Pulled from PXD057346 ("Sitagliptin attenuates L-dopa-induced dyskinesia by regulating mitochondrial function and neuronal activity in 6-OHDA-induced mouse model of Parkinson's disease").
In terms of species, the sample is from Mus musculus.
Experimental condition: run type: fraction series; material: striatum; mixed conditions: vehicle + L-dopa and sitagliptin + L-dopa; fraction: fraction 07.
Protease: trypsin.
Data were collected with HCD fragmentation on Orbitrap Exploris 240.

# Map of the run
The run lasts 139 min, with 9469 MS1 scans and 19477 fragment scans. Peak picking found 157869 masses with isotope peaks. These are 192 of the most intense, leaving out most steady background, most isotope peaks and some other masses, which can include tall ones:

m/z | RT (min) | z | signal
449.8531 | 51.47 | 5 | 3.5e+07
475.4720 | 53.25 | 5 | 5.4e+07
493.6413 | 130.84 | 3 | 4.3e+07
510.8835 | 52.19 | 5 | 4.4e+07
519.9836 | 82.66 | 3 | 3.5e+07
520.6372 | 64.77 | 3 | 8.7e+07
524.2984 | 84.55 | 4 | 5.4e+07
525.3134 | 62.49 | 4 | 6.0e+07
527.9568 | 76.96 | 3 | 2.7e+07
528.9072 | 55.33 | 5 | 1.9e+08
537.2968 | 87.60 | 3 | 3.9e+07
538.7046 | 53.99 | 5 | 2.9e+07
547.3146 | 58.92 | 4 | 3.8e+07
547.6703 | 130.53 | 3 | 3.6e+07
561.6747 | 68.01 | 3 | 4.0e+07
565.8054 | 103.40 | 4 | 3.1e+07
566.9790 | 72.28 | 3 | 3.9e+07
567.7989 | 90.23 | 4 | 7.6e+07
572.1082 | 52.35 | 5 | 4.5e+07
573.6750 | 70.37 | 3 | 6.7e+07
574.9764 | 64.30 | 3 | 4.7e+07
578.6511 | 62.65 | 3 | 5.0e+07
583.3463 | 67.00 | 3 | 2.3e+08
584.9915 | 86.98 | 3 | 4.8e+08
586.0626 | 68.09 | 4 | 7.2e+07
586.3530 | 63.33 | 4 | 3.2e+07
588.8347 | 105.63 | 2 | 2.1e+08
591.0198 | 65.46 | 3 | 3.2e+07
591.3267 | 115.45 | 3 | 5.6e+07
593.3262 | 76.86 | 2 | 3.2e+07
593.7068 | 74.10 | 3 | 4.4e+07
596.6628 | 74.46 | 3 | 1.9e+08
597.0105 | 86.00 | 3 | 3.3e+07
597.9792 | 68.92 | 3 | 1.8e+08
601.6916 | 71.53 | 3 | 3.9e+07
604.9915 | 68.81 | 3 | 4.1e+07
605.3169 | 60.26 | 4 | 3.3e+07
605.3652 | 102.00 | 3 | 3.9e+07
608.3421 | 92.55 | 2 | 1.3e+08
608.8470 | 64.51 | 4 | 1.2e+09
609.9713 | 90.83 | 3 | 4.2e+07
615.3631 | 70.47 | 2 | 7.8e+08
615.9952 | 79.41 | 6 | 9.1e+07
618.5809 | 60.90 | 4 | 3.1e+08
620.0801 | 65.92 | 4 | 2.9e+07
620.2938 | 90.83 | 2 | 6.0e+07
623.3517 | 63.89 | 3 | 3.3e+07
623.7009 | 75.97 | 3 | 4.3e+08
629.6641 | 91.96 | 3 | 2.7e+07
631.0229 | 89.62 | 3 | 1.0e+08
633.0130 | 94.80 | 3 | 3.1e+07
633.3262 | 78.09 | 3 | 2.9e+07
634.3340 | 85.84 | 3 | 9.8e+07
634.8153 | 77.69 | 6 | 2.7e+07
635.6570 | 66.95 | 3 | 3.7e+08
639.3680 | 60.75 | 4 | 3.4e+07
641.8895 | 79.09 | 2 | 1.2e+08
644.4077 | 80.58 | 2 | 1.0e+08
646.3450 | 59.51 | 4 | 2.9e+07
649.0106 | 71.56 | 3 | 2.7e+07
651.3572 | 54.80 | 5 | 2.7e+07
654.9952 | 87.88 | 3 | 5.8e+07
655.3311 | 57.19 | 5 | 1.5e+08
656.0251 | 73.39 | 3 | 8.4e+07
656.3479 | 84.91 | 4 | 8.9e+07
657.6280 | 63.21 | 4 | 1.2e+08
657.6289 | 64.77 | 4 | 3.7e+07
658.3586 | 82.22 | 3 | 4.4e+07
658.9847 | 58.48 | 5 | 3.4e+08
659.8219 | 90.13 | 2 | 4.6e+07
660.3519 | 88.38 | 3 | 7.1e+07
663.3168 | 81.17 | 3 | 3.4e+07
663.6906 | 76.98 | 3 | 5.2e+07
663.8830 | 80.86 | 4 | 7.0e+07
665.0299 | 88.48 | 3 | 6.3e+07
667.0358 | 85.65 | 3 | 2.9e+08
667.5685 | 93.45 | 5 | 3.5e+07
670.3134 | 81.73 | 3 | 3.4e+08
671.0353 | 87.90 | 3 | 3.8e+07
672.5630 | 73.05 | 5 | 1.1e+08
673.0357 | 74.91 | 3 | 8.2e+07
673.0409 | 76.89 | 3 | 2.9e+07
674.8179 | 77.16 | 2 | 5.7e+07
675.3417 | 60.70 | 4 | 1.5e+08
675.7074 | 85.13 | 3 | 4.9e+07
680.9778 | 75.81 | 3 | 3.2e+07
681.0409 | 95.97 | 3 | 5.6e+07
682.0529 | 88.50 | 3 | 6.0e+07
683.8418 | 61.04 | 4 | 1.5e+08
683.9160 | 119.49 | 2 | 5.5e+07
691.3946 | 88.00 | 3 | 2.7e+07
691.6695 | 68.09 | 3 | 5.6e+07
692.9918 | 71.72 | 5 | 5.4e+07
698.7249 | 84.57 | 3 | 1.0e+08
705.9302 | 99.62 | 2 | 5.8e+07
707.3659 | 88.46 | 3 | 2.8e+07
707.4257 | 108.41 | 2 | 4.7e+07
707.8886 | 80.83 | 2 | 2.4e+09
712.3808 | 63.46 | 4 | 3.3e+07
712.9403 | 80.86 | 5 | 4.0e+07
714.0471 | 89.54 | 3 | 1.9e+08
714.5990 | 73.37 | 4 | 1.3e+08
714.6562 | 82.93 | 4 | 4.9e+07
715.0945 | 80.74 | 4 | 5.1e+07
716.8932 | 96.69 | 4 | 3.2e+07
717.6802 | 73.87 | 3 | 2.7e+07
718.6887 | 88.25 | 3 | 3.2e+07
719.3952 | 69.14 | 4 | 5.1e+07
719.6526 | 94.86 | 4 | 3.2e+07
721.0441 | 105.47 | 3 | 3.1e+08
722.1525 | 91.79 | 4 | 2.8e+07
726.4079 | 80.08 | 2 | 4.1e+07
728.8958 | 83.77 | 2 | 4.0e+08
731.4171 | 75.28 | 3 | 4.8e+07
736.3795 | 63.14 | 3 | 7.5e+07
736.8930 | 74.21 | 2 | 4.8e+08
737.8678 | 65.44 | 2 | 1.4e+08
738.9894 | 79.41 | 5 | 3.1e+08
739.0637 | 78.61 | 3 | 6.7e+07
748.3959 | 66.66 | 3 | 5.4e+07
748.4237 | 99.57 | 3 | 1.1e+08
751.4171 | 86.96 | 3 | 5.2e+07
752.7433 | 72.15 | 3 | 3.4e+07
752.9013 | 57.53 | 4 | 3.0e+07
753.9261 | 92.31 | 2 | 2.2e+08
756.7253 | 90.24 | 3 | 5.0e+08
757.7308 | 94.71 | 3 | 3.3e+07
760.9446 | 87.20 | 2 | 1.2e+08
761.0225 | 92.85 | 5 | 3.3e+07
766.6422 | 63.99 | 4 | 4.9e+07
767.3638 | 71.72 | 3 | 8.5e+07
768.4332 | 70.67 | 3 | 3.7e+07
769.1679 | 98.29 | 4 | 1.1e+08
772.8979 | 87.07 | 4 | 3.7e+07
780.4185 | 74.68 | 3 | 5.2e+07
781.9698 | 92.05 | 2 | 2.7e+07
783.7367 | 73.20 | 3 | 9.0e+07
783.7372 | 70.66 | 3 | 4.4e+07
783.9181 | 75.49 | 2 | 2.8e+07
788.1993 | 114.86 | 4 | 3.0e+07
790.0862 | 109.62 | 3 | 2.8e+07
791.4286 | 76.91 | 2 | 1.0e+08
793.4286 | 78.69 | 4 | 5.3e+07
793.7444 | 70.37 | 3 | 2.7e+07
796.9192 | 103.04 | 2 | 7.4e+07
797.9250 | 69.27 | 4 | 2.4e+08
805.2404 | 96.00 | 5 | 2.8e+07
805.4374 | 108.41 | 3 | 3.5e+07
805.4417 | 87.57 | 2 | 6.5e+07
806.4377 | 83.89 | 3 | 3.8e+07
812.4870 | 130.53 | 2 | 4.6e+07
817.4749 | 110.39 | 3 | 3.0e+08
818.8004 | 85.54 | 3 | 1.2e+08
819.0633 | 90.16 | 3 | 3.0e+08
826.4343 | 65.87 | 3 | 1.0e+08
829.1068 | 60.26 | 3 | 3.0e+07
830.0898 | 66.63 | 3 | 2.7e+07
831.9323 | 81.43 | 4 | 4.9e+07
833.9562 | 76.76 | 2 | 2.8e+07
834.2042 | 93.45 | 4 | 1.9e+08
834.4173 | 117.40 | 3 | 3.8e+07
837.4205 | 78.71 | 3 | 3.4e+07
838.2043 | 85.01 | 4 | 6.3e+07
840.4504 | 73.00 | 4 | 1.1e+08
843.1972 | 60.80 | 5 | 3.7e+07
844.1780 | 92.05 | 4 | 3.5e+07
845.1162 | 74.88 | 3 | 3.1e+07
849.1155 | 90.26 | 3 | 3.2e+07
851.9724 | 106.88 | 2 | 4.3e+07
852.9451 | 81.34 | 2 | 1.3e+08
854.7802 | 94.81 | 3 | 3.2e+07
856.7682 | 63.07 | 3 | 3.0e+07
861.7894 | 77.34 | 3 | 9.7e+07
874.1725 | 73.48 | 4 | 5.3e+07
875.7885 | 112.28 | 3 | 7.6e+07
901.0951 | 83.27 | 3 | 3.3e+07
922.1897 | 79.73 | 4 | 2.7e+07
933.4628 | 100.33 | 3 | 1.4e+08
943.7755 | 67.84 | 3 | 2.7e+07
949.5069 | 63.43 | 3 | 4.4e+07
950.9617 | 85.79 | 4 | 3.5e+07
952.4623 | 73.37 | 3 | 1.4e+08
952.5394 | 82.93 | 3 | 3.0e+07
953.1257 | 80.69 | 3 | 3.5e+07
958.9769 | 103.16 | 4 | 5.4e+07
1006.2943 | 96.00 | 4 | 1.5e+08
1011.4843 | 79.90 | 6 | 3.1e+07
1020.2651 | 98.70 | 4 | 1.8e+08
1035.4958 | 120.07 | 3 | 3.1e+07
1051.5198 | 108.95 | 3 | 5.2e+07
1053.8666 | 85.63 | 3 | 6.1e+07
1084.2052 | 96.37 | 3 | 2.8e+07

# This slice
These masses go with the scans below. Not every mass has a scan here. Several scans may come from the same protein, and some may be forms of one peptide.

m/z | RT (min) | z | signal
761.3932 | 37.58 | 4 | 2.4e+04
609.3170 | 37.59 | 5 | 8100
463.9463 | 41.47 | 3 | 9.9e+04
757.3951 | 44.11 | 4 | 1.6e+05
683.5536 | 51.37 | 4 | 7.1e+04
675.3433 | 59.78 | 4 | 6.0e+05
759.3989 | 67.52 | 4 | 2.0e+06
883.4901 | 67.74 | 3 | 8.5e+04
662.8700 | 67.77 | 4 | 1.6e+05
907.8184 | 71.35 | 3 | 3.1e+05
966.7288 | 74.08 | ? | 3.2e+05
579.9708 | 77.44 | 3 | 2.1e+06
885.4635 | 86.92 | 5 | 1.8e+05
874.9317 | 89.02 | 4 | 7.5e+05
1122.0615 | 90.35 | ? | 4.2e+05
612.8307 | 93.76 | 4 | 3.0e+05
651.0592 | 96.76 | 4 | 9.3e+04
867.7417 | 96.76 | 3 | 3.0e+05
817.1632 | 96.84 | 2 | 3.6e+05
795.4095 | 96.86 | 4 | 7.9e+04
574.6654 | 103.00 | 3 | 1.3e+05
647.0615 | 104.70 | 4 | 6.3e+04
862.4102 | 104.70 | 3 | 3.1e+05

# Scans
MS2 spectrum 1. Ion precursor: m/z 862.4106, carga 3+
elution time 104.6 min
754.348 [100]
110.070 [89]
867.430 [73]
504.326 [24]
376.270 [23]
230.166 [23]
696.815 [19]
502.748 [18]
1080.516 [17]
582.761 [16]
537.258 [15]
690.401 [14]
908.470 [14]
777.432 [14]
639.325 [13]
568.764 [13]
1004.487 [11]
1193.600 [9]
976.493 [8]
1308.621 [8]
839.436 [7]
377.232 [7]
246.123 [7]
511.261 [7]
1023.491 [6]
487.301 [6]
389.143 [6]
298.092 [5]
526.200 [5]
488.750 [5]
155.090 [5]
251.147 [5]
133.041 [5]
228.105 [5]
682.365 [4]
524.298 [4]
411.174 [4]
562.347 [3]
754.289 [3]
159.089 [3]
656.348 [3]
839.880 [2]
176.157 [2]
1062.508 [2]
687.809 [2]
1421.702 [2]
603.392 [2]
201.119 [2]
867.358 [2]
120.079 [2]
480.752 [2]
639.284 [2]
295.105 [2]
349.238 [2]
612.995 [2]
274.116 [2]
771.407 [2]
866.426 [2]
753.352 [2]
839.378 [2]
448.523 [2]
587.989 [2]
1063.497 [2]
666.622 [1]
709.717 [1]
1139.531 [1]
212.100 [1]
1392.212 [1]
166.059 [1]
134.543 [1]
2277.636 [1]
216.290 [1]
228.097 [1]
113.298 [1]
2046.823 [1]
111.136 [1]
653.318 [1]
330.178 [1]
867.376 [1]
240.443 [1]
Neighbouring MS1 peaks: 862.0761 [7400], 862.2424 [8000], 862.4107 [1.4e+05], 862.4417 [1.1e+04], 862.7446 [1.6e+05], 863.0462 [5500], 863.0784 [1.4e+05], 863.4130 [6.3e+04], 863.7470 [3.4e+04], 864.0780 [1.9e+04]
Peak assignments: 376.270 -> y1, 504.326 -> y2, 690.401 -> y3, 777.432 -> y4, 908.470 -> y5, 1023.491 -> y6, 1080.516 -> y7, 1193.600 -> y8, 1308.621 -> y9, 1421.702 -> y10, 377.232 -> b1, 524.298 -> b2, 639.325 -> b3, 754.348 -> b4, 867.430 -> b5, 1004.487 -> b6, 502.748 -> b6++, 582.761 -> b7++, 696.815 -> b9++, 753.352 -> b10++, 839.378 -> b12++, 487.301 -> y2-NH3, 1062.508 -> y7-H2O, 1063.497 -> y7-NH3, 687.809 -> b9-H2O++, 349.238 -> a1, 839.436 -> a5, 976.493 -> a6, 246.123 -> internal C[Carbamidomethyl]I-CO, 251.147 -> internal LH, 274.116 -> internal C[Carbamidomethyl]I, 298.092 -> internal HC[Carbamidomethyl], 389.143 -> internal C[Carbamidomethyl]ID, 411.174 -> internal LHC[Carbamidomethyl], 526.200 -> internal DLHC[Carbamidomethyl], 110.070 -> immonium H, 120.079 -> immonium F, 133.041 -> immonium C(cam), 159.089 -> immonium W, 230.166 -> cleaved tag, 839.880 -> b12++ M+1
Candidate: [TMT6plex]-FFDDLHC[Carbamidomethyl]IDIGDMSWQK[TMT6plex] [0.99]
From: Rab9 effector protein with kelch motifs (Rabepk, Q8VCH5)

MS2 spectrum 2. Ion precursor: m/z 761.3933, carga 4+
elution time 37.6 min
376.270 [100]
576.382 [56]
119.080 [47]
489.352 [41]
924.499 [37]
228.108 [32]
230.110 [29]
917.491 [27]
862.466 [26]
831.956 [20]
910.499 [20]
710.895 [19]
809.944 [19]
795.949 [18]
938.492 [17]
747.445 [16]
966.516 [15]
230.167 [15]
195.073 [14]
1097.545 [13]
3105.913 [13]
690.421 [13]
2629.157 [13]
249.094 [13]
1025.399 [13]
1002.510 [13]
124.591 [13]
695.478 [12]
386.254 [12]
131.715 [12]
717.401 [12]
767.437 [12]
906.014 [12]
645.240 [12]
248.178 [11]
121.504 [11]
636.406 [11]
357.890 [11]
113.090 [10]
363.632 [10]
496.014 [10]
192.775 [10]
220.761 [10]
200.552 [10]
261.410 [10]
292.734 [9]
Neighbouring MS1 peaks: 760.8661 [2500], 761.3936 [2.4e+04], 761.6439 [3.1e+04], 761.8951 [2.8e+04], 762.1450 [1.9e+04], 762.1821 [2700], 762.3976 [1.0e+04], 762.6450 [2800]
Peak assignments: 376.270 -> y1, 489.352 -> y2, 576.382 -> y3, 690.421 -> y4, 747.445 -> y5, 862.466 -> y6, 938.492 -> y22+++, 230.110 -> b2, 710.895 -> b11++, 767.437 -> b12++, 831.956 -> b13++, 924.499 -> b15++, 230.167 -> cleaved tag
Candidate: TQPVREPSAPK[TMT6plex]LEGQM[Oxidation]GEDGNSIK[TMT6plex] [0.90]
From: Neural cell adhesion molecule 1 (Ncam1, P13595)

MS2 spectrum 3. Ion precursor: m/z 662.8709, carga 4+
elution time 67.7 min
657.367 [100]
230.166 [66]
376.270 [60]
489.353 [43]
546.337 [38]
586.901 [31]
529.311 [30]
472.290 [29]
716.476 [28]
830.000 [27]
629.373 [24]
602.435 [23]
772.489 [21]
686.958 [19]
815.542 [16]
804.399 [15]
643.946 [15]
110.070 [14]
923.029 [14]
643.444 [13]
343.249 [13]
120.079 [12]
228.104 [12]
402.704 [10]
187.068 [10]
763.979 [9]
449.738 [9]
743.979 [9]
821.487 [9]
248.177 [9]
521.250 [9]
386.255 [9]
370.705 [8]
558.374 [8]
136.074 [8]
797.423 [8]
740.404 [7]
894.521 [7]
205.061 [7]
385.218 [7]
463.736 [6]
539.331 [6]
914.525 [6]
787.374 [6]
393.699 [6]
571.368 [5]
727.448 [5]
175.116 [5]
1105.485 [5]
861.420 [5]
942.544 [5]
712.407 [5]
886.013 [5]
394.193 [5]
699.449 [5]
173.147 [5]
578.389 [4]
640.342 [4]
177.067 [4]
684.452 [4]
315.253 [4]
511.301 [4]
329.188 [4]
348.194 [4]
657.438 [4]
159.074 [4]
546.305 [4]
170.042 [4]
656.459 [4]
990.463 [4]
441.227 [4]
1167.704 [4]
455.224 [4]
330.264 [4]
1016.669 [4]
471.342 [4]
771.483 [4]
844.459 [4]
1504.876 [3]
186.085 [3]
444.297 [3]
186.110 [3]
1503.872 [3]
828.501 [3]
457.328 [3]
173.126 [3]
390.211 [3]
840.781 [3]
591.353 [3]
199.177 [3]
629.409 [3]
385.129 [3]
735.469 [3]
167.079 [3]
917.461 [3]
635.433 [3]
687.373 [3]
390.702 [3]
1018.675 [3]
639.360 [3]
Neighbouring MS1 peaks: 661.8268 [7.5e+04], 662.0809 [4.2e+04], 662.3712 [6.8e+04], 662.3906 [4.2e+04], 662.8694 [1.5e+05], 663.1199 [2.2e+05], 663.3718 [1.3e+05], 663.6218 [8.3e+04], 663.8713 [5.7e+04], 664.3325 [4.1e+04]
Peak assignments: 376.270 -> y1, 489.353 -> y2, 602.435 -> y3, 716.476 -> y4, 815.542 -> y5, 586.901 -> y6++, 643.444 -> y7++, 686.958 -> y8++, 743.979 -> y9++, 772.489 -> y10++, 830.000 -> y11++, 894.521 -> y12++, 923.029 -> y13++, 343.249 -> b1, 472.290 -> b2, 529.311 -> b3, 657.367 -> b4, 804.399 -> b5, 861.420 -> b6, 990.463 -> b7, 1105.485 -> b8, 917.461 -> b13++, 471.342 -> y2-H2O, 699.449 -> y4-NH3, 578.389 -> y6-NH3++, 735.469 -> y9-NH3++, 763.979 -> y10-NH3++, 821.487 -> y11-NH3++, 886.013 -> y12-NH3++, 914.525 -> y13-NH3++, 511.301 -> b3-H2O, 639.360 -> b4-H2O, 640.342 -> b4-NH3, 740.404 -> b5-CH4SO, 787.374 -> b5-NH3, 797.423 -> b6-CH4SO, 315.253 -> a1, 444.297 -> a2, 629.373 -> a4, 159.074 -> internal EG-CO, 177.067 -> internal M[Oxidation]G-CO, 186.085 -> internal GQ, 187.068 -> internal EG, 205.061 -> internal M[Oxidation]G, 457.328 -> internal K[TMT6plex]V, 558.374 -> internal SIK[TMT6plex], 571.368 -> internal K[TMT6plex]VN, 657.438 -> internal SIK[TMT6plex]V, 684.452 -> internal IK[TMT6plex]VN, 230.166 -> cleaved tag, 643.946 -> y7++ M+1
Candidate: [TMT6plex]-LEGQM[Oxidation]GEDGNSIK[TMT6plex]VNLIK[TMT6plex] [0.99]
From: Neural cell adhesion molecule 1 (Ncam1, P13595)

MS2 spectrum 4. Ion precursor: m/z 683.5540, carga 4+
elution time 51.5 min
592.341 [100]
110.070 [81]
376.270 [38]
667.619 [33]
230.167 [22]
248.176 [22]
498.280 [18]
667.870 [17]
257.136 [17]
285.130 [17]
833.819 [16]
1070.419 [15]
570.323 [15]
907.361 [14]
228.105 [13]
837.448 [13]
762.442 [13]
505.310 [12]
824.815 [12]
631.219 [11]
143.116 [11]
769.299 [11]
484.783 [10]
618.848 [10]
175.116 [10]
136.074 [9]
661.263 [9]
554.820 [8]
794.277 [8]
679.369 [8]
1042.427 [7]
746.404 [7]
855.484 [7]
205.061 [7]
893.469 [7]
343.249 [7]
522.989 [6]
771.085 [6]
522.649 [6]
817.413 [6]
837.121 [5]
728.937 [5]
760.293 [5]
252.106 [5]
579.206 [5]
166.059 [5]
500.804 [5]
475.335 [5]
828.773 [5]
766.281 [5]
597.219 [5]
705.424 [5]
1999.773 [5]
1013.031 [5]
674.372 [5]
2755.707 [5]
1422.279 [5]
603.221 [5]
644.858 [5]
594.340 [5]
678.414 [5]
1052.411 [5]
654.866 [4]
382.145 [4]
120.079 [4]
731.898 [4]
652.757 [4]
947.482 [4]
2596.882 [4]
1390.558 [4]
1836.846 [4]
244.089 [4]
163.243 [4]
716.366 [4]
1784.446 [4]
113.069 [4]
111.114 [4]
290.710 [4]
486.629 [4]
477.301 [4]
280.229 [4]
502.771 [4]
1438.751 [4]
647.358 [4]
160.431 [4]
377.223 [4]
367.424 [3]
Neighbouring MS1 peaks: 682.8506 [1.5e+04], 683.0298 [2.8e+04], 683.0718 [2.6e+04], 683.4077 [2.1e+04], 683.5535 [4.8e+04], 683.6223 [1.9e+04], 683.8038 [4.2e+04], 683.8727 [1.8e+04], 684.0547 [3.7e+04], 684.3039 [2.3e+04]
Peak assignments: 376.270 -> y1, 505.310 -> y2, 592.341 -> y3, 705.424 -> y4, 762.442 -> y5, 285.130 -> b2, 631.219 -> b5, 794.277 -> b6, 907.361 -> b7, 1070.419 -> b8, 661.263 -> b10++, 769.299 -> b12++, 833.819 -> b13++, 382.145 -> b3-H2O, 1052.411 -> b8-H2O, 760.293 -> b12-H2O++, 824.815 -> b13-H2O++, 257.136 -> a2, 603.221 -> a5, 766.281 -> a6, 1042.427 -> a8, 205.061 -> internal GM[Oxidation], 244.089 -> internal NE, 252.106 -> internal HN, 110.070 -> immonium H, 120.079 -> immonium F, 136.074 -> immonium Y, 230.167 -> cleaved tag
Candidate: HFDC[Carbamidomethyl]AYLYHNESEVGM[Oxidation]GISEK[TMT6plex] [0.99]
From: 1,5-anhydro-D-fructose reductase (Akr1e2, Q9DCT1)

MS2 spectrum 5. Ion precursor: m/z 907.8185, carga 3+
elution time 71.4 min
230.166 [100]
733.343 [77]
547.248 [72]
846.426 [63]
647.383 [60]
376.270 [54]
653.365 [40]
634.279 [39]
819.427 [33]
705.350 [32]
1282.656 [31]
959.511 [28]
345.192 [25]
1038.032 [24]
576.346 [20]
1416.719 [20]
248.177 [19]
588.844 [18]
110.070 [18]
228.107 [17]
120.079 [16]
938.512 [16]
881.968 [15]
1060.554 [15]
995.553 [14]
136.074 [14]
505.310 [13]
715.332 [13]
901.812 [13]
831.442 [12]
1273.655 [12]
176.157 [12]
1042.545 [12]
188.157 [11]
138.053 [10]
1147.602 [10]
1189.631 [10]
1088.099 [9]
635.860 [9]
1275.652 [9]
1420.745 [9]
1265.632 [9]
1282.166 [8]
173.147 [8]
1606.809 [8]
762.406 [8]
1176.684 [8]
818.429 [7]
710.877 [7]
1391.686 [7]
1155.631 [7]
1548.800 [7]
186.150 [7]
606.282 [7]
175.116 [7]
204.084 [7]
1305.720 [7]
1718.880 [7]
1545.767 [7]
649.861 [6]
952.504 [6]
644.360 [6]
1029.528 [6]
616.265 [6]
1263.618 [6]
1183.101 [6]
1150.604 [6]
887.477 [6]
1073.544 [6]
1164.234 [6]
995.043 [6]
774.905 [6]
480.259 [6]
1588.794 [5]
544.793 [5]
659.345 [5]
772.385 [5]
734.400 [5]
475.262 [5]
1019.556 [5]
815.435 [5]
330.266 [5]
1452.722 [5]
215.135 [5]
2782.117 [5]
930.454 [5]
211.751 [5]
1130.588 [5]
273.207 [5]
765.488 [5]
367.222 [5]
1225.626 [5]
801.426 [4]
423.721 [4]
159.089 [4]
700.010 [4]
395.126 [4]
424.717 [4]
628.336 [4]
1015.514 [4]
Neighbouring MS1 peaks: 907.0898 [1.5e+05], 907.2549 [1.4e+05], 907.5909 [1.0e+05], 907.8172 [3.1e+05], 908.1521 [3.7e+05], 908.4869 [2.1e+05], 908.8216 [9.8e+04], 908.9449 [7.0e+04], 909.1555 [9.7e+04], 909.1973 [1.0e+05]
Peak assignments: 376.270 -> y1, 505.310 -> y2, 576.346 -> y3, 647.383 -> y4, 762.406 -> y5, 819.427 -> y6, 1176.684 -> y7, 588.844 -> y7++, 1305.720 -> y8, 653.365 -> y8++, 1420.745 -> y9, 710.877 -> y9++, 1548.800 -> y10, 774.905 -> y10++, 831.442 -> y11++, 881.968 -> y12++, 938.512 -> y13++, 995.043 -> y14++, 1088.099 -> y16++, 345.192 -> b1, 547.248 -> b3, 634.279 -> b4, 733.343 -> b5, 846.426 -> b6, 959.511 -> b7, 1060.554 -> b8, 1416.719 -> b11, 1545.767 -> b12, 1038.032 -> b15++, 1073.544 -> b16++, 644.360 -> y8-H2O++, 616.265 -> b4-H2O, 715.332 -> b5-H2O, 1042.545 -> b8-H2O, 1155.631 -> b9-H2O, 1029.528 -> b15-NH3++, 606.282 -> a4, 705.350 -> a5, 818.429 -> a6, 901.812 -> parent-H2O+++, 215.135 -> internal LT, 659.345 -> internal DEK[TMT6plex]G, 230.166 -> cleaved tag
Candidate: [TMT6plex]-DSDSVILTLQDEK[TMT6plex]GDAAEK[TMT6plex] [0.99]
From: Rab9 effector protein with kelch motifs (Rabepk, Q8VCH5)

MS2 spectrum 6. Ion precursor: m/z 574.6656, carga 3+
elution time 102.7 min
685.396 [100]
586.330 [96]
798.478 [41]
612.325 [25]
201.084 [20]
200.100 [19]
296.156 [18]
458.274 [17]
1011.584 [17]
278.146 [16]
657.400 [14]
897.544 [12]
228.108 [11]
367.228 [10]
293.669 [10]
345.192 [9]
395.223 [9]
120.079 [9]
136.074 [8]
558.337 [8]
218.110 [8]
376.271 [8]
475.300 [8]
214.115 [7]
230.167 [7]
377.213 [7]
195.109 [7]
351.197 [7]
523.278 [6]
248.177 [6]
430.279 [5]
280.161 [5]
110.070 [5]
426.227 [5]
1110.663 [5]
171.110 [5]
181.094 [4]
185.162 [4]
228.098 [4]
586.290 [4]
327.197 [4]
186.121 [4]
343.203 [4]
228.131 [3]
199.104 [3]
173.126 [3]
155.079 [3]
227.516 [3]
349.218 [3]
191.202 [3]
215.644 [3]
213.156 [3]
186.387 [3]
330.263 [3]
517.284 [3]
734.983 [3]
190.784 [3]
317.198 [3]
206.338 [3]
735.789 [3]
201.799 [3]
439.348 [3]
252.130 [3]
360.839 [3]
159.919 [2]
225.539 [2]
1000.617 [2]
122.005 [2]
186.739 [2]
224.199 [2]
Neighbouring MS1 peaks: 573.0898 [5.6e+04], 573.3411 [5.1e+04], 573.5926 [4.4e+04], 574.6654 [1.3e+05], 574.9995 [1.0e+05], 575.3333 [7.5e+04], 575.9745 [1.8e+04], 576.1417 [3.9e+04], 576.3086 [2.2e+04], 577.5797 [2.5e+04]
Peak assignments: 218.110 -> y2, 612.325 -> y6, 345.192 -> b1, 458.274 -> b2, 586.330 -> b3, 685.396 -> b4, 798.478 -> b5, 897.544 -> b6, 1011.584 -> b7, 1110.663 -> b8, 200.100 -> y2-H2O, 201.084 -> y2-NH3, 317.198 -> a1, 430.279 -> a2, 558.337 -> a3, 657.400 -> a4, 171.110 -> internal PT-CO, 181.094 -> internal PT-H2O, 185.162 -> internal VI-CO, 186.121 -> internal VN-CO, 195.109 -> internal PP, 199.104 -> internal PT, 213.156 -> internal VI, 214.115 -> internal VN, 228.131 -> internal QV, 278.146 -> internal PPT-H2O, 296.156 -> internal PPT, 327.197 -> internal IVN, 395.223 -> internal VPPT, 426.227 -> internal PTVQ, 523.278 -> internal PPTVQ, 230.167 -> cleaved tag
Candidate: [TMT6plex]-DIQVIVNVPPTVQA [0.99]
From: Neural cell adhesion molecule 1 (Ncam1, P13595)

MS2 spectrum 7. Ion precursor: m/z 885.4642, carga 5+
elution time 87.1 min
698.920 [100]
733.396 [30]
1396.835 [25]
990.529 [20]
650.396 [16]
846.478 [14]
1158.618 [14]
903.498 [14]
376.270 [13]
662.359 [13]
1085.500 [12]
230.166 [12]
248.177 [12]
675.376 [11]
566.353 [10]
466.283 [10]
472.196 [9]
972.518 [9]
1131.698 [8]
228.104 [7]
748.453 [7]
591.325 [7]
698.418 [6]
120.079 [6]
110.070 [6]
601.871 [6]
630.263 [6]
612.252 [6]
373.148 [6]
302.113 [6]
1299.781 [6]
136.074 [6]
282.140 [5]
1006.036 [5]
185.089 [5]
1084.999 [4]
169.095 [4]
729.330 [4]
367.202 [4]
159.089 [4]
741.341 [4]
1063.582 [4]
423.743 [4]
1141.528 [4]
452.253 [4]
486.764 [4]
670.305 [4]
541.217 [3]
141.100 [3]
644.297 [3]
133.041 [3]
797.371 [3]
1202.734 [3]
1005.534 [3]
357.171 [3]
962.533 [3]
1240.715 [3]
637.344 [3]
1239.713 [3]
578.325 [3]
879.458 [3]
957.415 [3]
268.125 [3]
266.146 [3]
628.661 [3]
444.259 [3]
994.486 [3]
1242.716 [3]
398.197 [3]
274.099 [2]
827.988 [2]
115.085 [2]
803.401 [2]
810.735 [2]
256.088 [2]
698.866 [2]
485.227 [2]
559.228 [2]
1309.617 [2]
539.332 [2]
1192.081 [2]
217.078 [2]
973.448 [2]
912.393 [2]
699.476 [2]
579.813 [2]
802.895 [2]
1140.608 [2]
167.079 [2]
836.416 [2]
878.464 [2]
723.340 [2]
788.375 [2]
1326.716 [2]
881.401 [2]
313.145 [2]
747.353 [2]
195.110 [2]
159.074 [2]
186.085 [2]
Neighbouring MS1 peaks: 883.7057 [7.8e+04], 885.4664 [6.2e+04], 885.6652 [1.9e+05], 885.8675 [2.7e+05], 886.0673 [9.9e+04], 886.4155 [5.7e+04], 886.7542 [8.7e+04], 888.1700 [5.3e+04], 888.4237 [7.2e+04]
Peak assignments: 376.270 -> y1, 1131.698 -> y6, 566.353 -> y6++, 1202.734 -> y7, 601.871 -> y7++, 1299.781 -> y8, 650.396 -> y8++, 1396.835 -> y9, 698.920 -> y9++, 466.283 -> y9+++, 748.453 -> y10++, 444.259 -> b2, 591.325 -> b3, 662.359 -> b4, 733.396 -> b5, 846.478 -> b6, 903.498 -> b7, 990.529 -> b8, 1158.618 -> b10, 1326.716 -> b12, 962.533 -> y15-NH3++, 1006.036 -> y16-NH3++, 972.518 -> b8-H2O, 1140.608 -> b10-H2O, 141.100 -> internal PA-CO, 159.074 -> internal TG, 167.079 -> internal SP-H2O, 169.095 -> internal PA, 185.089 -> internal SP, 186.085 -> internal GQ, 195.110 -> internal PP, 217.078 -> internal SE, 256.088 -> internal ADS-H2O, 266.146 -> internal PAP, 274.099 -> internal ADS, 313.145 -> internal GSPA, 357.171 -> internal APST, 398.197 -> internal PATGA, 472.196 -> internal PSTAD, 485.227 -> internal PATGAS, 559.228 -> internal PSTADS, 120.079 -> immonium F, 230.166 -> cleaved tag
Candidate: [TMT6plex]-DVFAALGSPAPATGASGQASELAPSTADSAVPPAPAK[TMT6plex]TEK[TMT6plex] [0.90]
From: a variant or close relative of Neural cell adhesion molecule 1 (Ncam1, P13595)

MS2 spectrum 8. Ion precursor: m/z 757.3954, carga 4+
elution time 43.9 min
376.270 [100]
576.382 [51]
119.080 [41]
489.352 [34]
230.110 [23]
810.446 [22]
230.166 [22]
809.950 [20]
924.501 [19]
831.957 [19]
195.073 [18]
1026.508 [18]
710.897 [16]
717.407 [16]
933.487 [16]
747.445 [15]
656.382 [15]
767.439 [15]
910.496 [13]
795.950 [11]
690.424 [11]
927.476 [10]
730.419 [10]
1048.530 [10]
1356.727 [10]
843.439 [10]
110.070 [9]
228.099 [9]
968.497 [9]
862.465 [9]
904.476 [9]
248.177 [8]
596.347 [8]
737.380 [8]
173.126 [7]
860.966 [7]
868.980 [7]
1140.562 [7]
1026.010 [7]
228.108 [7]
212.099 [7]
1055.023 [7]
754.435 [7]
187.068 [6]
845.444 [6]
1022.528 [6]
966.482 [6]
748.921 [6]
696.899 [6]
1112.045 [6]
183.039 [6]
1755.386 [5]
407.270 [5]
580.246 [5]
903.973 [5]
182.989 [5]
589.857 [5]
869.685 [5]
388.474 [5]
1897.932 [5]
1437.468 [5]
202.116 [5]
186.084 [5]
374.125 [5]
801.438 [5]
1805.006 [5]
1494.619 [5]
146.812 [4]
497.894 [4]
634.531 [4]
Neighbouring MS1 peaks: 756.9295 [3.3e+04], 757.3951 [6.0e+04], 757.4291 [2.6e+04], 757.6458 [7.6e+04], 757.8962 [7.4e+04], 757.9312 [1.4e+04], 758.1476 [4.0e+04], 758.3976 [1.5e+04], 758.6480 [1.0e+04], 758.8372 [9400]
Relative to scan 2, the neutral mass is about 15.99 Da lighter. Shared peaks include that scan's b13++, b15++, y1, y2, y3, y4, y5 and y6.
Peak assignments: 376.270 -> y1, 489.352 -> y2, 576.382 -> y3, 690.424 -> y4, 747.445 -> y5, 862.465 -> y6, 1048.530 -> y8, 230.110 -> b2, 966.482 -> b9, 710.897 -> b11++, 767.439 -> b12++, 831.957 -> b13++, 924.501 -> b15++, 1140.562 -> b19++, 730.419 -> y5-NH3, 845.444 -> y6-NH3, 1022.528 -> y15-NH3++, 212.099 -> b2-H2O, 202.116 -> a2, 186.084 -> internal GQ, 187.068 -> internal EG, 374.125 -> internal DGNS, 230.166 -> cleaved tag
Candidate: TQPVREPSAPK[TMT6plex]LEGQMGEDGNSIK[TMT6plex] [0.99]
From: Neural cell adhesion molecule 1 (Ncam1, P13595)

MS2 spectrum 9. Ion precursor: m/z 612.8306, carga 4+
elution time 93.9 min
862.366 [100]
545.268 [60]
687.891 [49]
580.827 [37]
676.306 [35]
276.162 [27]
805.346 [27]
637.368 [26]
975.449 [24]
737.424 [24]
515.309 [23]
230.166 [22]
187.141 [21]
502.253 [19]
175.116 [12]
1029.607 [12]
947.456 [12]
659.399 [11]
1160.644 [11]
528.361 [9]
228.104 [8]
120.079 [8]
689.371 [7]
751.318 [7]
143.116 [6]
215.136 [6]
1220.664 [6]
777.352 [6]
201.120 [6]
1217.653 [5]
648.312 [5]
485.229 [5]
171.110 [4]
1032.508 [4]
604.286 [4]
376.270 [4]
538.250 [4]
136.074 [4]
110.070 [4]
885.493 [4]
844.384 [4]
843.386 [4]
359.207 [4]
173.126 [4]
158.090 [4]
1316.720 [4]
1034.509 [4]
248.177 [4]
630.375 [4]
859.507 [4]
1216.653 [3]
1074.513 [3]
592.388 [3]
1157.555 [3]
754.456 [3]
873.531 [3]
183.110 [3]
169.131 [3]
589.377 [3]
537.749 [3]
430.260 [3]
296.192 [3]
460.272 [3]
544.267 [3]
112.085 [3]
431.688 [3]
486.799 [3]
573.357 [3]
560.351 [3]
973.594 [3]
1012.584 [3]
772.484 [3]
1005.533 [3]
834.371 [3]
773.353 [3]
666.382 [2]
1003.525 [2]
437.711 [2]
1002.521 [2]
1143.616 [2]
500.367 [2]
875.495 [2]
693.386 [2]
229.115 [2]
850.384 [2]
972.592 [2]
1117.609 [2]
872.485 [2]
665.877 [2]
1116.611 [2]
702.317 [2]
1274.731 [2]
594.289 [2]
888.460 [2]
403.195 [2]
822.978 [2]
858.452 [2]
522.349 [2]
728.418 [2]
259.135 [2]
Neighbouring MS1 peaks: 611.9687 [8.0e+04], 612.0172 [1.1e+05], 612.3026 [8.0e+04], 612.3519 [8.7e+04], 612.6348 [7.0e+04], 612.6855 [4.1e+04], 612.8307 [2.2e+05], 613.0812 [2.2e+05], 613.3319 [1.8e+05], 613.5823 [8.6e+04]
Peak assignments: 175.116 -> y1, 276.162 -> y2, 502.253 -> y4, 859.507 -> y5, 430.260 -> y5++, 972.592 -> y6, 486.799 -> y6++, 1029.607 -> y7, 515.309 -> y7++, 1160.644 -> y8, 580.827 -> y8++, 637.368 -> y9++, 687.891 -> y10++, 737.424 -> y11++, 359.207 -> b1, 545.268 -> b3, 676.306 -> b4, 805.346 -> b5, 862.366 -> b6, 975.449 -> b7, 1074.513 -> b8, 158.090 -> y1-NH3, 259.135 -> y2-NH3, 485.229 -> y4-NH3, 1012.584 -> y7-NH3, 1143.616 -> y8-NH3, 728.418 -> y11-H2O++, 1157.555 -> b9-H2O, 648.312 -> a4, 777.352 -> a5, 834.371 -> a6, 947.456 -> a7, 143.116 -> internal GI-CO, 171.110 -> internal GI, 173.126 -> internal VT-CO, 183.110 -> internal VT-H2O, 187.141 -> internal TI-CO, 201.120 -> internal VT, 215.136 -> internal TI, 403.195 -> internal TIMG, 528.361 -> internal GLK[TMT6plex], 659.399 -> internal MGLK[TMT6plex], 112.085 -> immonium R-NH3, 230.166 -> cleaved tag, 973.594 -> y6 M+1
Candidate: [TMT6plex]-EAN[Deamidated]MEGIVTIMGLK[TMT6plex]PETR [0.98]
From: Neural cell adhesion molecule 1 (Ncam1, P13595)

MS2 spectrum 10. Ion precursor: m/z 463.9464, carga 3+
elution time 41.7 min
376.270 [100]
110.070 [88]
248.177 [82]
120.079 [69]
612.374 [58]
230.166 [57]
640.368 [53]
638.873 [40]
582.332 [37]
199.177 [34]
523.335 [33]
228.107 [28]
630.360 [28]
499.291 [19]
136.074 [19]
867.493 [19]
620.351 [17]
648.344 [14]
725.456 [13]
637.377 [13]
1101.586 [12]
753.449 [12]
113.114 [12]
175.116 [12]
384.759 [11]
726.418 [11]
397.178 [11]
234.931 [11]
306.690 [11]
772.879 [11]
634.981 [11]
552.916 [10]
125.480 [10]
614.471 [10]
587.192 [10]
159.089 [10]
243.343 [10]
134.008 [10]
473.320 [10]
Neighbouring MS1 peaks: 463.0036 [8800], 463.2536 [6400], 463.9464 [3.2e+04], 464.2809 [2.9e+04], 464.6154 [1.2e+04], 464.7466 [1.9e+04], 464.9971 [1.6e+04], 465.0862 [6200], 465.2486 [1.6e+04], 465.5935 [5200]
Peak assignments: 376.270 -> y1, 523.335 -> y2, 637.377 -> y3, 582.332 -> y8++, 638.873 -> y9++, 640.368 -> b6, 753.449 -> b7, 867.493 -> b8, 620.351 -> y3-NH3, 630.360 -> y9-NH3++, 199.177 -> a2, 612.374 -> a6, 725.456 -> a7, 120.079 -> immonium F, 230.166 -> cleaved tag
Candidate: ILARGEINFK[TMT6plex] [0.99]
From: Neural cell adhesion molecule 1 (Ncam1, P13595)

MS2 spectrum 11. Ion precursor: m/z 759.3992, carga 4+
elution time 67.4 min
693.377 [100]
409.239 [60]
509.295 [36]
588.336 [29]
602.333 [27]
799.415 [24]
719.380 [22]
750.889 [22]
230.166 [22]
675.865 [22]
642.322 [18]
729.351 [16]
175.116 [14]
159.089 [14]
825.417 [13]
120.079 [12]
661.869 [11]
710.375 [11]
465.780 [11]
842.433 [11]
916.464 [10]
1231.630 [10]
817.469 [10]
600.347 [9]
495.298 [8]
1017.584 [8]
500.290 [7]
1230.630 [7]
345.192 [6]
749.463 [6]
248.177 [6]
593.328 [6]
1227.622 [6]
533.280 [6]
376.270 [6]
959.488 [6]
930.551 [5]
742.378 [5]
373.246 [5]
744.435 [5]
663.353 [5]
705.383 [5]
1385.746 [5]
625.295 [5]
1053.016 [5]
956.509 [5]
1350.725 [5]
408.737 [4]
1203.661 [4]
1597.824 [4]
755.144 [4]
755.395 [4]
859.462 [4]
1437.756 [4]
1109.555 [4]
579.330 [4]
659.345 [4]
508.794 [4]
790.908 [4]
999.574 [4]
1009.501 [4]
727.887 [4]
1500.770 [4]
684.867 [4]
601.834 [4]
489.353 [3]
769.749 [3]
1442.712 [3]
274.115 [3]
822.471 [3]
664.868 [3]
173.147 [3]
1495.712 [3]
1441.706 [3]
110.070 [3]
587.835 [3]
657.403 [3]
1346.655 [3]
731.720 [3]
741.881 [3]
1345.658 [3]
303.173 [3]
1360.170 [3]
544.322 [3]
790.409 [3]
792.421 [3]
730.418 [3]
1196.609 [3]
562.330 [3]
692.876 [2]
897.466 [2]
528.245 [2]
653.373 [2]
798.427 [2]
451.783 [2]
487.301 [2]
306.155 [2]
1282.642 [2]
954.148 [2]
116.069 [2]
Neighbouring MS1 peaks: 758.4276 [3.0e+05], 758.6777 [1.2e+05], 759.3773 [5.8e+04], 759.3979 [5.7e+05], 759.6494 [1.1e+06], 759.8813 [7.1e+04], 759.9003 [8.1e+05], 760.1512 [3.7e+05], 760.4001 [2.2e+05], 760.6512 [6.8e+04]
Peak assignments: 175.116 -> y1, 303.173 -> y2, 642.322 -> y5, 729.351 -> y6, 842.433 -> y7, 600.347 -> y8++, 664.868 -> y9++, 1385.746 -> y10, 693.377 -> y10++, 1500.770 -> y11, 750.889 -> y11++, 1597.824 -> y12, 799.415 -> y12++, 533.280 -> y12+++, 916.464 -> y14++, 1009.501 -> y15++, 1053.016 -> y16++, 1109.555 -> y17++, 897.466 -> y19+++, 345.192 -> b1, 817.469 -> b3, 409.239 -> b3++, 930.551 -> b4, 465.780 -> b4++, 1017.584 -> b5, 509.295 -> b5++, 1203.661 -> b6, 602.333 -> b6++, 1350.725 -> b7, 675.865 -> b7++, 1437.756 -> b8, 719.380 -> b8++, 825.417 -> b10++, 731.720 -> b13+++, 798.427 -> b15+++, 528.245 -> y4-NH3, 625.295 -> y5-NH3, 684.867 -> y10-NH3++, 741.881 -> y11-H2O++, 742.378 -> y11-NH3++, 790.409 -> y12-H2O++, 790.908 -> y12-NH3++, 999.574 -> b5-H2O, 500.290 -> b5-H2O++, 593.328 -> b6-H2O++, 710.375 -> b8-H2O++, 755.144 -> parent-NH3++++, 274.115 -> internal SW, 487.301 -> internal EK[TMT6plex], 544.322 -> internal GEK[TMT6plex], 657.403 -> internal GEK[TMT6plex]L, 659.345 -> internal N[Deamidated]GEK[TMT6plex], 120.079 -> immonium F, 159.089 -> immonium W, 230.166 -> cleaved tag, 755.395 -> parent-NH3++++ M+1
Candidate: [TMT6plex]-DK[TMT6plex]DISWFSPN[Deamidated]GEK[TMT6plex]LSPNQQR [0.99]
From: Neural cell adhesion molecule 1 (Ncam1, P13595)

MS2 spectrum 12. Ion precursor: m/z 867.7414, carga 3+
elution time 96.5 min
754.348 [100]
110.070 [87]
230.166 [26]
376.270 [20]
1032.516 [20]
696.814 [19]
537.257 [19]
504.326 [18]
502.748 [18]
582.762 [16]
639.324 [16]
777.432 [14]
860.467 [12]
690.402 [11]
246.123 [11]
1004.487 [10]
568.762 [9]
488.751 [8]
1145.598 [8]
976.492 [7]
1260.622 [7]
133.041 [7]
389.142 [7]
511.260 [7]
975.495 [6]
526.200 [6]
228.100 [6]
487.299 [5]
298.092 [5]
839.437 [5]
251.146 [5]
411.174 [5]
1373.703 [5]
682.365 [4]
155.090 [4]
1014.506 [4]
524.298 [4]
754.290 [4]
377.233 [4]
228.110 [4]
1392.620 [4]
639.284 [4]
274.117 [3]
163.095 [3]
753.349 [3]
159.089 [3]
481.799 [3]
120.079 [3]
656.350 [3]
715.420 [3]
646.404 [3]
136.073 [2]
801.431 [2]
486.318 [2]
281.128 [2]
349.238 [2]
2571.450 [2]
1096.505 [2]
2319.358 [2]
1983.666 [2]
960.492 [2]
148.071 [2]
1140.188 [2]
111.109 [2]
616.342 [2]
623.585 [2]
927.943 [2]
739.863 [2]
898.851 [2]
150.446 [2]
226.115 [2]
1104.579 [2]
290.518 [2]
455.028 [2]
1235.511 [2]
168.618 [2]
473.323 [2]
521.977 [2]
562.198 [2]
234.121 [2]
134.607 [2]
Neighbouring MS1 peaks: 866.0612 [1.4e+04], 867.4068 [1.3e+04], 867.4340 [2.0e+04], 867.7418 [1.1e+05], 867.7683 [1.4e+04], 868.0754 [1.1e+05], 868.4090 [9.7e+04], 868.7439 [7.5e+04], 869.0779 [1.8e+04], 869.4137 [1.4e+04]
Against scan 1, this peptide measures about 15.99 Da heavier. Recurring here: that scan's b6++, b7++, b9++, b10++, y1, y2, y3 and y4. Moved by the same mass: scan 1's y7 to 1096.505.
Peak assignments: 376.270 -> y1, 504.326 -> y2, 690.402 -> y3, 777.432 -> y4, 1096.505 -> y7, 377.233 -> b1, 524.298 -> b2, 639.324 -> b3, 754.348 -> b4, 1004.487 -> b6, 502.748 -> b6++, 582.762 -> b7++, 1392.620 -> b9, 696.814 -> b9++, 753.349 -> b10++, 486.318 -> y2-H2O, 487.299 -> y2-NH3, 860.467 -> y5-CH4SO, 975.495 -> y6-CH4SO, 1032.516 -> y7-CH4SO, 1145.598 -> y8-CH4SO, 1260.622 -> y9-CH4SO, 1373.703 -> y10-CH4SO, 349.238 -> a1, 976.492 -> a6, 246.123 -> internal C[Carbamidomethyl]I-CO, 251.146 -> internal LH, 274.117 -> internal C[Carbamidomethyl]I, 298.092 -> internal HC[Carbamidomethyl], 389.142 -> internal C[Carbamidomethyl]ID, 411.174 -> internal LHC[Carbamidomethyl], 526.200 -> internal DLHC[Carbamidomethyl], 110.070 -> immonium H, 120.079 -> immonium F, 133.041 -> immonium C(cam), 159.089 -> immonium W, 230.166 -> cleaved tag
Candidate: [TMT6plex]-FFDDLHC[Carbamidomethyl]IDIGDM[Oxidation]SWQK[TMT6plex] [0.99]
From: Rab9 effector protein with kelch motifs (Rabepk, Q8VCH5)

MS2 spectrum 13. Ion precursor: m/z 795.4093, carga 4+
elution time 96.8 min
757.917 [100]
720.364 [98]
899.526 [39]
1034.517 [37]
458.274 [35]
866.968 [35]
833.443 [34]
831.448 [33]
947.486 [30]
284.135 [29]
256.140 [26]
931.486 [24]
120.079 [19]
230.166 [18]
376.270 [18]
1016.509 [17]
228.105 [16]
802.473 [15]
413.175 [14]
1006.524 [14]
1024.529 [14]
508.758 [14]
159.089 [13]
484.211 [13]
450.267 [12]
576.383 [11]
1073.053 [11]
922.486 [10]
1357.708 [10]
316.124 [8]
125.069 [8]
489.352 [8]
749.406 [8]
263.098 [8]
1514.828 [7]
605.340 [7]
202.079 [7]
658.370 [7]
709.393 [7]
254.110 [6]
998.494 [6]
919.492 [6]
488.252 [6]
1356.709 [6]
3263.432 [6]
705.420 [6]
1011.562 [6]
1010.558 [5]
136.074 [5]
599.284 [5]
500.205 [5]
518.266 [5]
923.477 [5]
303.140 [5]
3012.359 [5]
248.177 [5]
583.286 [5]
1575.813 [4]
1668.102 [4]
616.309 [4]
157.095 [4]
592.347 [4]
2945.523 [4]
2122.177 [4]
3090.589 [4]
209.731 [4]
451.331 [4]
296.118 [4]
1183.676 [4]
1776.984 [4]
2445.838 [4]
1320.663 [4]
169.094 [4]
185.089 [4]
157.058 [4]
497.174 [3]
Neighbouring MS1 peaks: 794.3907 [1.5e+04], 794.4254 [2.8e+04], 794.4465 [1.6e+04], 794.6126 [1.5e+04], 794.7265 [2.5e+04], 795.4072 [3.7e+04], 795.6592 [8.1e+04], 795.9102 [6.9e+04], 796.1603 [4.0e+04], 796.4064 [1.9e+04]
Peak assignments: 376.270 -> y1, 489.352 -> y2, 576.383 -> y3, 705.420 -> y4, 802.473 -> y5, 899.526 -> y6, 450.267 -> y6++, 1183.676 -> y8, 592.347 -> y8++, 709.393 -> y10++, 1514.828 -> y11, 757.917 -> y11++, 831.448 -> y12++, 866.968 -> y13++, 931.486 -> y14++, 1024.529 -> y15++, 1073.053 -> y16++, 458.274 -> b1, 605.340 -> b2, 720.364 -> b3, 833.443 -> b4, 947.486 -> b5, 1034.517 -> b6, 1010.558 -> y7-NH3, 749.406 -> y11-NH3++, 922.486 -> y14-H2O++, 1016.509 -> b6-H2O, 508.758 -> b6-H2O++, 919.492 -> a5, 1006.524 -> a6, 157.095 -> internal SP-CO, 169.094 -> internal PA, 185.089 -> internal SP, 202.079 -> internal NS, 256.140 -> internal PW-CO, 263.098 -> internal FD, 284.135 -> internal PW, 316.124 -> internal WE, 413.175 -> internal PWE, 484.211 -> internal PWEA, 488.252 -> internal PAYR, 500.205 -> internal SPWE, 616.309 -> internal PAYRQ, 120.079 -> immonium F, 136.074 -> immonium Y, 159.089 -> immonium W, 230.166 -> cleaved tag, 1011.562 -> y7-NH3 M+1
Candidate: [TMT6plex]-K[Succinyl]FDLNSPWEAFPAYRQPPESLK[TMT6plex] [0.90]
From: NADH dehydrogenase [ubiquinone] iron-sulfur protein 3, mitochondrial (Ndufs3, Q9DCT2)

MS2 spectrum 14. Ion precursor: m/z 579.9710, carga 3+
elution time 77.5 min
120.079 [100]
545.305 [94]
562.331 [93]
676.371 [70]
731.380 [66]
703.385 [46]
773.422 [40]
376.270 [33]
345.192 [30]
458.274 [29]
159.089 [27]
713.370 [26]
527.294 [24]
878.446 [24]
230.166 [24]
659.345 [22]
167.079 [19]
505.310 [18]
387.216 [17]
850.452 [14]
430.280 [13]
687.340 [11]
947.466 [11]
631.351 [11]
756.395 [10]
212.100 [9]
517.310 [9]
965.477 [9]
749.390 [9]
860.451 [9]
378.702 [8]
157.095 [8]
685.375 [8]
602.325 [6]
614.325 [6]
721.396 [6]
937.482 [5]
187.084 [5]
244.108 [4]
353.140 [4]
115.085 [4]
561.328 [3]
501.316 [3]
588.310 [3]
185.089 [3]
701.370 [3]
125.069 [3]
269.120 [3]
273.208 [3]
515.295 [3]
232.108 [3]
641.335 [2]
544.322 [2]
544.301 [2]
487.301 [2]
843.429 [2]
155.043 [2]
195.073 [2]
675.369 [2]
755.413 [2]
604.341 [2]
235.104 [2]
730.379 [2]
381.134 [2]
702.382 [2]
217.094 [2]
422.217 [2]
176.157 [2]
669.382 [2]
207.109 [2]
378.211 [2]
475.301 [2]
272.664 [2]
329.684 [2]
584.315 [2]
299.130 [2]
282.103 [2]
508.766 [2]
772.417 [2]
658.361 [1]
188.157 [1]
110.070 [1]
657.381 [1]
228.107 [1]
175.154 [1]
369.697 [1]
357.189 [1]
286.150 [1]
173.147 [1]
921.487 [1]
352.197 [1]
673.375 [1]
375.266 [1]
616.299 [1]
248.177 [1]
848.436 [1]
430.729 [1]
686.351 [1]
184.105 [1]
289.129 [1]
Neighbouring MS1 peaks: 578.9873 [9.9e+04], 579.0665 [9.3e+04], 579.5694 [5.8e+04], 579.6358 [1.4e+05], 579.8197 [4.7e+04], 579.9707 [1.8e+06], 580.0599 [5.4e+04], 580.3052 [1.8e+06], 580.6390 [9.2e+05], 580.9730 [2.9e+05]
Peak assignments: 376.270 -> y1, 505.310 -> y2, 562.331 -> y3, 676.371 -> y4, 773.422 -> y5, 387.216 -> y5++, 860.451 -> y6, 430.729 -> y6++, 345.192 -> b1, 458.274 -> b2, 545.305 -> b3, 731.380 -> b4, 878.446 -> b5, 965.477 -> b6, 487.301 -> y2-H2O, 544.322 -> y3-H2O, 272.664 -> y3-H2O++, 658.361 -> y4-H2O, 659.345 -> y4-NH3, 329.684 -> y4-H2O++, 755.413 -> y5-H2O, 756.395 -> y5-NH3, 378.211 -> y5-H2O++, 378.702 -> y5-NH3++, 843.429 -> y6-NH3, 422.217 -> y6-NH3++, 527.294 -> b3-H2O, 713.370 -> b4-H2O, 947.466 -> b6-H2O, 430.280 -> a2, 517.310 -> a3, 703.385 -> a4, 850.452 -> a5, 937.482 -> a6, 157.095 -> internal SP-CO, 167.079 -> internal SP-H2O, 184.105 -> internal PN-CO, 185.089 -> internal SP, 207.109 -> internal FS-CO, 212.100 -> internal PN, 217.094 -> internal FS-H2O, 235.104 -> internal FS, 269.120 -> internal PNG, 299.130 -> internal SPN, 120.079 -> immonium F, 159.089 -> immonium W, 230.166 -> cleaved tag
Candidate: [TMT6plex]-DISWFSPNGEK[TMT6plex] [0.99]
From: Neural cell adhesion molecule 1 (Ncam1, P13595)

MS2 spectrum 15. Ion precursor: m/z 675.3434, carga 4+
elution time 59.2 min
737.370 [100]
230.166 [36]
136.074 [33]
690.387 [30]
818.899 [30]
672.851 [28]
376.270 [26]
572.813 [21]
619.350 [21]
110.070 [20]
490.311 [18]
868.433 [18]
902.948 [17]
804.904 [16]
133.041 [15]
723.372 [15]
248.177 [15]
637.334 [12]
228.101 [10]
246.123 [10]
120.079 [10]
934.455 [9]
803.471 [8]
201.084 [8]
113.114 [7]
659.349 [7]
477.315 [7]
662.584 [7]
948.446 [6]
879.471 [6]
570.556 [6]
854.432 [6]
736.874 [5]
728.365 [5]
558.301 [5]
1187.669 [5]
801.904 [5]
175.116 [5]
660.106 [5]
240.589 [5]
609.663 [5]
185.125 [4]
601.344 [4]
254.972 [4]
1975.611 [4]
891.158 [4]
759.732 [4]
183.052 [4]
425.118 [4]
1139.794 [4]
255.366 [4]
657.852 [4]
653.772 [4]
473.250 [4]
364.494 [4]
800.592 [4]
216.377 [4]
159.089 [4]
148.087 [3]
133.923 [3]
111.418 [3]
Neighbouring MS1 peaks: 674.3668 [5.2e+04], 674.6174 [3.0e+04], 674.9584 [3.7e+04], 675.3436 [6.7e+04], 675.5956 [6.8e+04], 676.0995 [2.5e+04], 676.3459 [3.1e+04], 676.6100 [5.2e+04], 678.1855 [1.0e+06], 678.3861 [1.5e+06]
Peak assignments: 376.270 -> y1, 490.311 -> y2, 619.350 -> y3, 690.387 -> y4, 803.471 -> y5, 558.301 -> b3, 572.813 -> b6++, 637.334 -> b7++, 672.851 -> b8++, 737.370 -> b9++, 818.899 -> b10++, 868.433 -> b11++, 948.446 -> b12++, 601.344 -> y3-H2O, 473.250 -> y6-H2O++, 728.365 -> b9-H2O++, 185.125 -> internal IA, 201.084 -> internal EA, 133.041 -> immonium C(cam), 136.074 -> immonium Y, 230.166 -> cleaved tag
Candidate: [TMT6plex]-NVDK[TMT6plex]NDEAEYVC[Carbamidomethyl]IAENK[TMT6plex] [0.99]
From: Neural cell adhesion molecule 1 (Ncam1, P13595)

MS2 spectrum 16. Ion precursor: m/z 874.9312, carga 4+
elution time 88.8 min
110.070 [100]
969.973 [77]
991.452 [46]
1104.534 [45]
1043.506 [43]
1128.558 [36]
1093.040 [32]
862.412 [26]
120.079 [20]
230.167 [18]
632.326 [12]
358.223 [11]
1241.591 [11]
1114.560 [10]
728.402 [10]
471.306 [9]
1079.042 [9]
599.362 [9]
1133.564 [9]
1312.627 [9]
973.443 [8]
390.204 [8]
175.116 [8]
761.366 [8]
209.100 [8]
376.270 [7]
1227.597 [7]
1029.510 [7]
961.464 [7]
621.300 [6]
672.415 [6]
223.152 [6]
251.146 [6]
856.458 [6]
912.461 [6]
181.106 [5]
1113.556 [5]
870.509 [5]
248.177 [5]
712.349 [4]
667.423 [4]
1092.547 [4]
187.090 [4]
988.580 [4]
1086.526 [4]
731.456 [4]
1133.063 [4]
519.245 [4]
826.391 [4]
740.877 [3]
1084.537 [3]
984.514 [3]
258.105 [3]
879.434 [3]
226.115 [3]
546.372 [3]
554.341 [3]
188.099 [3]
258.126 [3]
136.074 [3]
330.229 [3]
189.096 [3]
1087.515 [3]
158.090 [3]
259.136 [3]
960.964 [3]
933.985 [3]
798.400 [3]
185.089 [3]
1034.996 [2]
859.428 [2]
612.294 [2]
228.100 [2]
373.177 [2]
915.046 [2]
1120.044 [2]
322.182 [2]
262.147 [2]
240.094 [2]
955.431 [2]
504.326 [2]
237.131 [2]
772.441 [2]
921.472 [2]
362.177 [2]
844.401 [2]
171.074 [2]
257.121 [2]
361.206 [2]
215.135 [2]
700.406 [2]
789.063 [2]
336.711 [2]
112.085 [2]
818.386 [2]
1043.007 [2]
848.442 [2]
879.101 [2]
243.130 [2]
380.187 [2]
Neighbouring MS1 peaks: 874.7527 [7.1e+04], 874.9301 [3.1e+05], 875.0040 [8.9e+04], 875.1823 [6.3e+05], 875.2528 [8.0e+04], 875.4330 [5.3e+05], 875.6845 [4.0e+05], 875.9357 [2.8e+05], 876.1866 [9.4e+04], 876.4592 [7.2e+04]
Peak assignments: 175.116 -> y1, 262.147 -> y2, 390.204 -> y3, 519.245 -> y4, 632.326 -> y5, 761.366 -> y6, 862.412 -> y7, 991.452 -> y8, 1104.534 -> y9, 1241.591 -> y10, 621.300 -> y10++, 1312.627 -> y11, 358.223 -> b1, 471.306 -> b2, 599.362 -> b3, 728.402 -> b4, 856.458 -> b5, 984.514 -> b6, 1113.556 -> b7, 1227.597 -> b8, 740.877 -> b10++, 912.461 -> b13++, 969.973 -> b14++, 1043.506 -> b15++, 1093.040 -> b16++, 1128.558 -> b17++, 798.400 -> b18+++, 879.101 -> b20+++, 158.090 -> y1-NH3, 373.177 -> y3-NH3, 187.090 -> y3-NH3++, 844.401 -> y7-H2O, 973.443 -> y8-H2O, 1086.526 -> y9-H2O, 1087.515 -> y9-NH3, 612.294 -> y10-H2O++, 960.964 -> b14-H2O++, 961.464 -> b14-NH3++, 1034.996 -> b15-NH3++, 1120.044 -> b17-NH3++, 330.229 -> a1, 700.406 -> a4, 181.106 -> internal AH-CO, 209.100 -> internal AH, 215.135 -> internal LT, 223.152 -> internal HL-CO, 240.094 -> internal QE-H2O, 243.130 -> internal LE, 251.146 -> internal HL, 257.121 -> internal QQ, 258.105 -> internal QE, 322.182 -> internal AHL, 362.177 -> internal HLE-H2O, 380.187 -> internal HLE, 712.349 -> internal PRLTED, 110.070 -> immonium H, 112.085 -> immonium R-NH3, 120.079 -> immonium F, 230.167 -> cleaved tag, 879.434 -> b20+++ M+1
Candidate: [TMT6plex]-QLQEQQENPRLTEDFVAHLETELEQSR [0.99]
From: Ecotropic viral integration site 5 like (Evi5l, H3BKQ3)

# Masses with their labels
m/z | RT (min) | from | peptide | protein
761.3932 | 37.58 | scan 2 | TQPVREPSAPK[TMT6plex]LEGQM[Oxidation]GEDGNSIK[TMT6plex] | Ncam1
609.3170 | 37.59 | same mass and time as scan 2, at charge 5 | TQPVREPSAPK[TMT6plex]LEGQM[Oxidation]GEDGNSIK[TMT6plex] | Ncam1
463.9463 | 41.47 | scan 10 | ILARGEINFK[TMT6plex] | Ncam1
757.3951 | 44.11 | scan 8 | TQPVREPSAPK[TMT6plex]LEGQMGEDGNSIK[TMT6plex] | Ncam1
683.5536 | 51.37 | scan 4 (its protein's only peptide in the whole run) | HFDC[Carbamidomethyl]AYLYHNESEVGM[Oxidation]GISEK[TMT6plex] | Akr1e2 (rests on one peptide)
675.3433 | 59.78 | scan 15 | [TMT6plex]-NVDK[TMT6plex]NDEAEYVC[Carbamidomethyl]IAENK[TMT6plex] | Ncam1
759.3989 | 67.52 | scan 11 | [TMT6plex]-DK[TMT6plex]DISWFSPN[Deamidated]GEK[TMT6plex]LSPNQQR | Ncam1
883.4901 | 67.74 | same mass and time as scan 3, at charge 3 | [TMT6plex]-LEGQM[Oxidation]GEDGNSIK[TMT6plex]VNLIK[TMT6plex] | Ncam1
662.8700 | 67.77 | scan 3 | [TMT6plex]-LEGQM[Oxidation]GEDGNSIK[TMT6plex]VNLIK[TMT6plex] | Ncam1
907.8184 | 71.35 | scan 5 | [TMT6plex]-DSDSVILTLQDEK[TMT6plex]GDAAEK[TMT6plex] | Rabepk
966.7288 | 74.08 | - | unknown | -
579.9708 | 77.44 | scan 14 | [TMT6plex]-DISWFSPNGEK[TMT6plex] | Ncam1
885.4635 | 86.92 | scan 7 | [TMT6plex]-DVFAALGSPAPATGASGQASELAPSTADSAVPPAPAK[TMT6plex]TEK[TMT6plex] | a variant or close relative of Ncam1
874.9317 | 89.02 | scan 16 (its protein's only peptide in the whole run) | [TMT6plex]-QLQEQQENPRLTEDFVAHLETELEQSR | Evi5l (rests on one peptide)
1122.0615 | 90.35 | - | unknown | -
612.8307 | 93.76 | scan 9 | [TMT6plex]-EAN[Deamidated]MEGIVTIMGLK[TMT6plex]PETR | Ncam1
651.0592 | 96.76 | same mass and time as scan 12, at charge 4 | [TMT6plex]-FFDDLHC[Carbamidomethyl]IDIGDM[Oxidation]SWQK[TMT6plex] | Rabepk
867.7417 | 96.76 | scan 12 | [TMT6plex]-FFDDLHC[Carbamidomethyl]IDIGDM[Oxidation]SWQK[TMT6plex] | Rabepk
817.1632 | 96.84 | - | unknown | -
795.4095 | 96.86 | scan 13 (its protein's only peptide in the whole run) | [TMT6plex]-K[Succinyl]FDLNSPWEAFPAYRQPPESLK[TMT6plex] | Ndufs3 (rests on one peptide)
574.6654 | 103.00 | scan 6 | [TMT6plex]-DIQVIVNVPPTVQA | Ncam1
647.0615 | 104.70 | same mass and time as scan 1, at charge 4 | [TMT6plex]-FFDDLHC[Carbamidomethyl]IDIGDMSWQK[TMT6plex] | Rabepk
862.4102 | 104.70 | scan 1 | [TMT6plex]-FFDDLHC[Carbamidomethyl]IDIGDMSWQK[TMT6plex] | Rabepk

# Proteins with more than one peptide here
- Scans 1, 5 and 12: 2 peptides of Rab9 effector protein with kelch motifs (Rabepk, Q8VCH5). These scans cover residues 224-240 and 321-339 of its 380 residues.
- Scans 2, 3, 6, 7, 8, 9, 10, 11, 14 and 15: 9 peptides of Neural cell adhesion molecule 1 (Ncam1, P13595) or of its close relatives.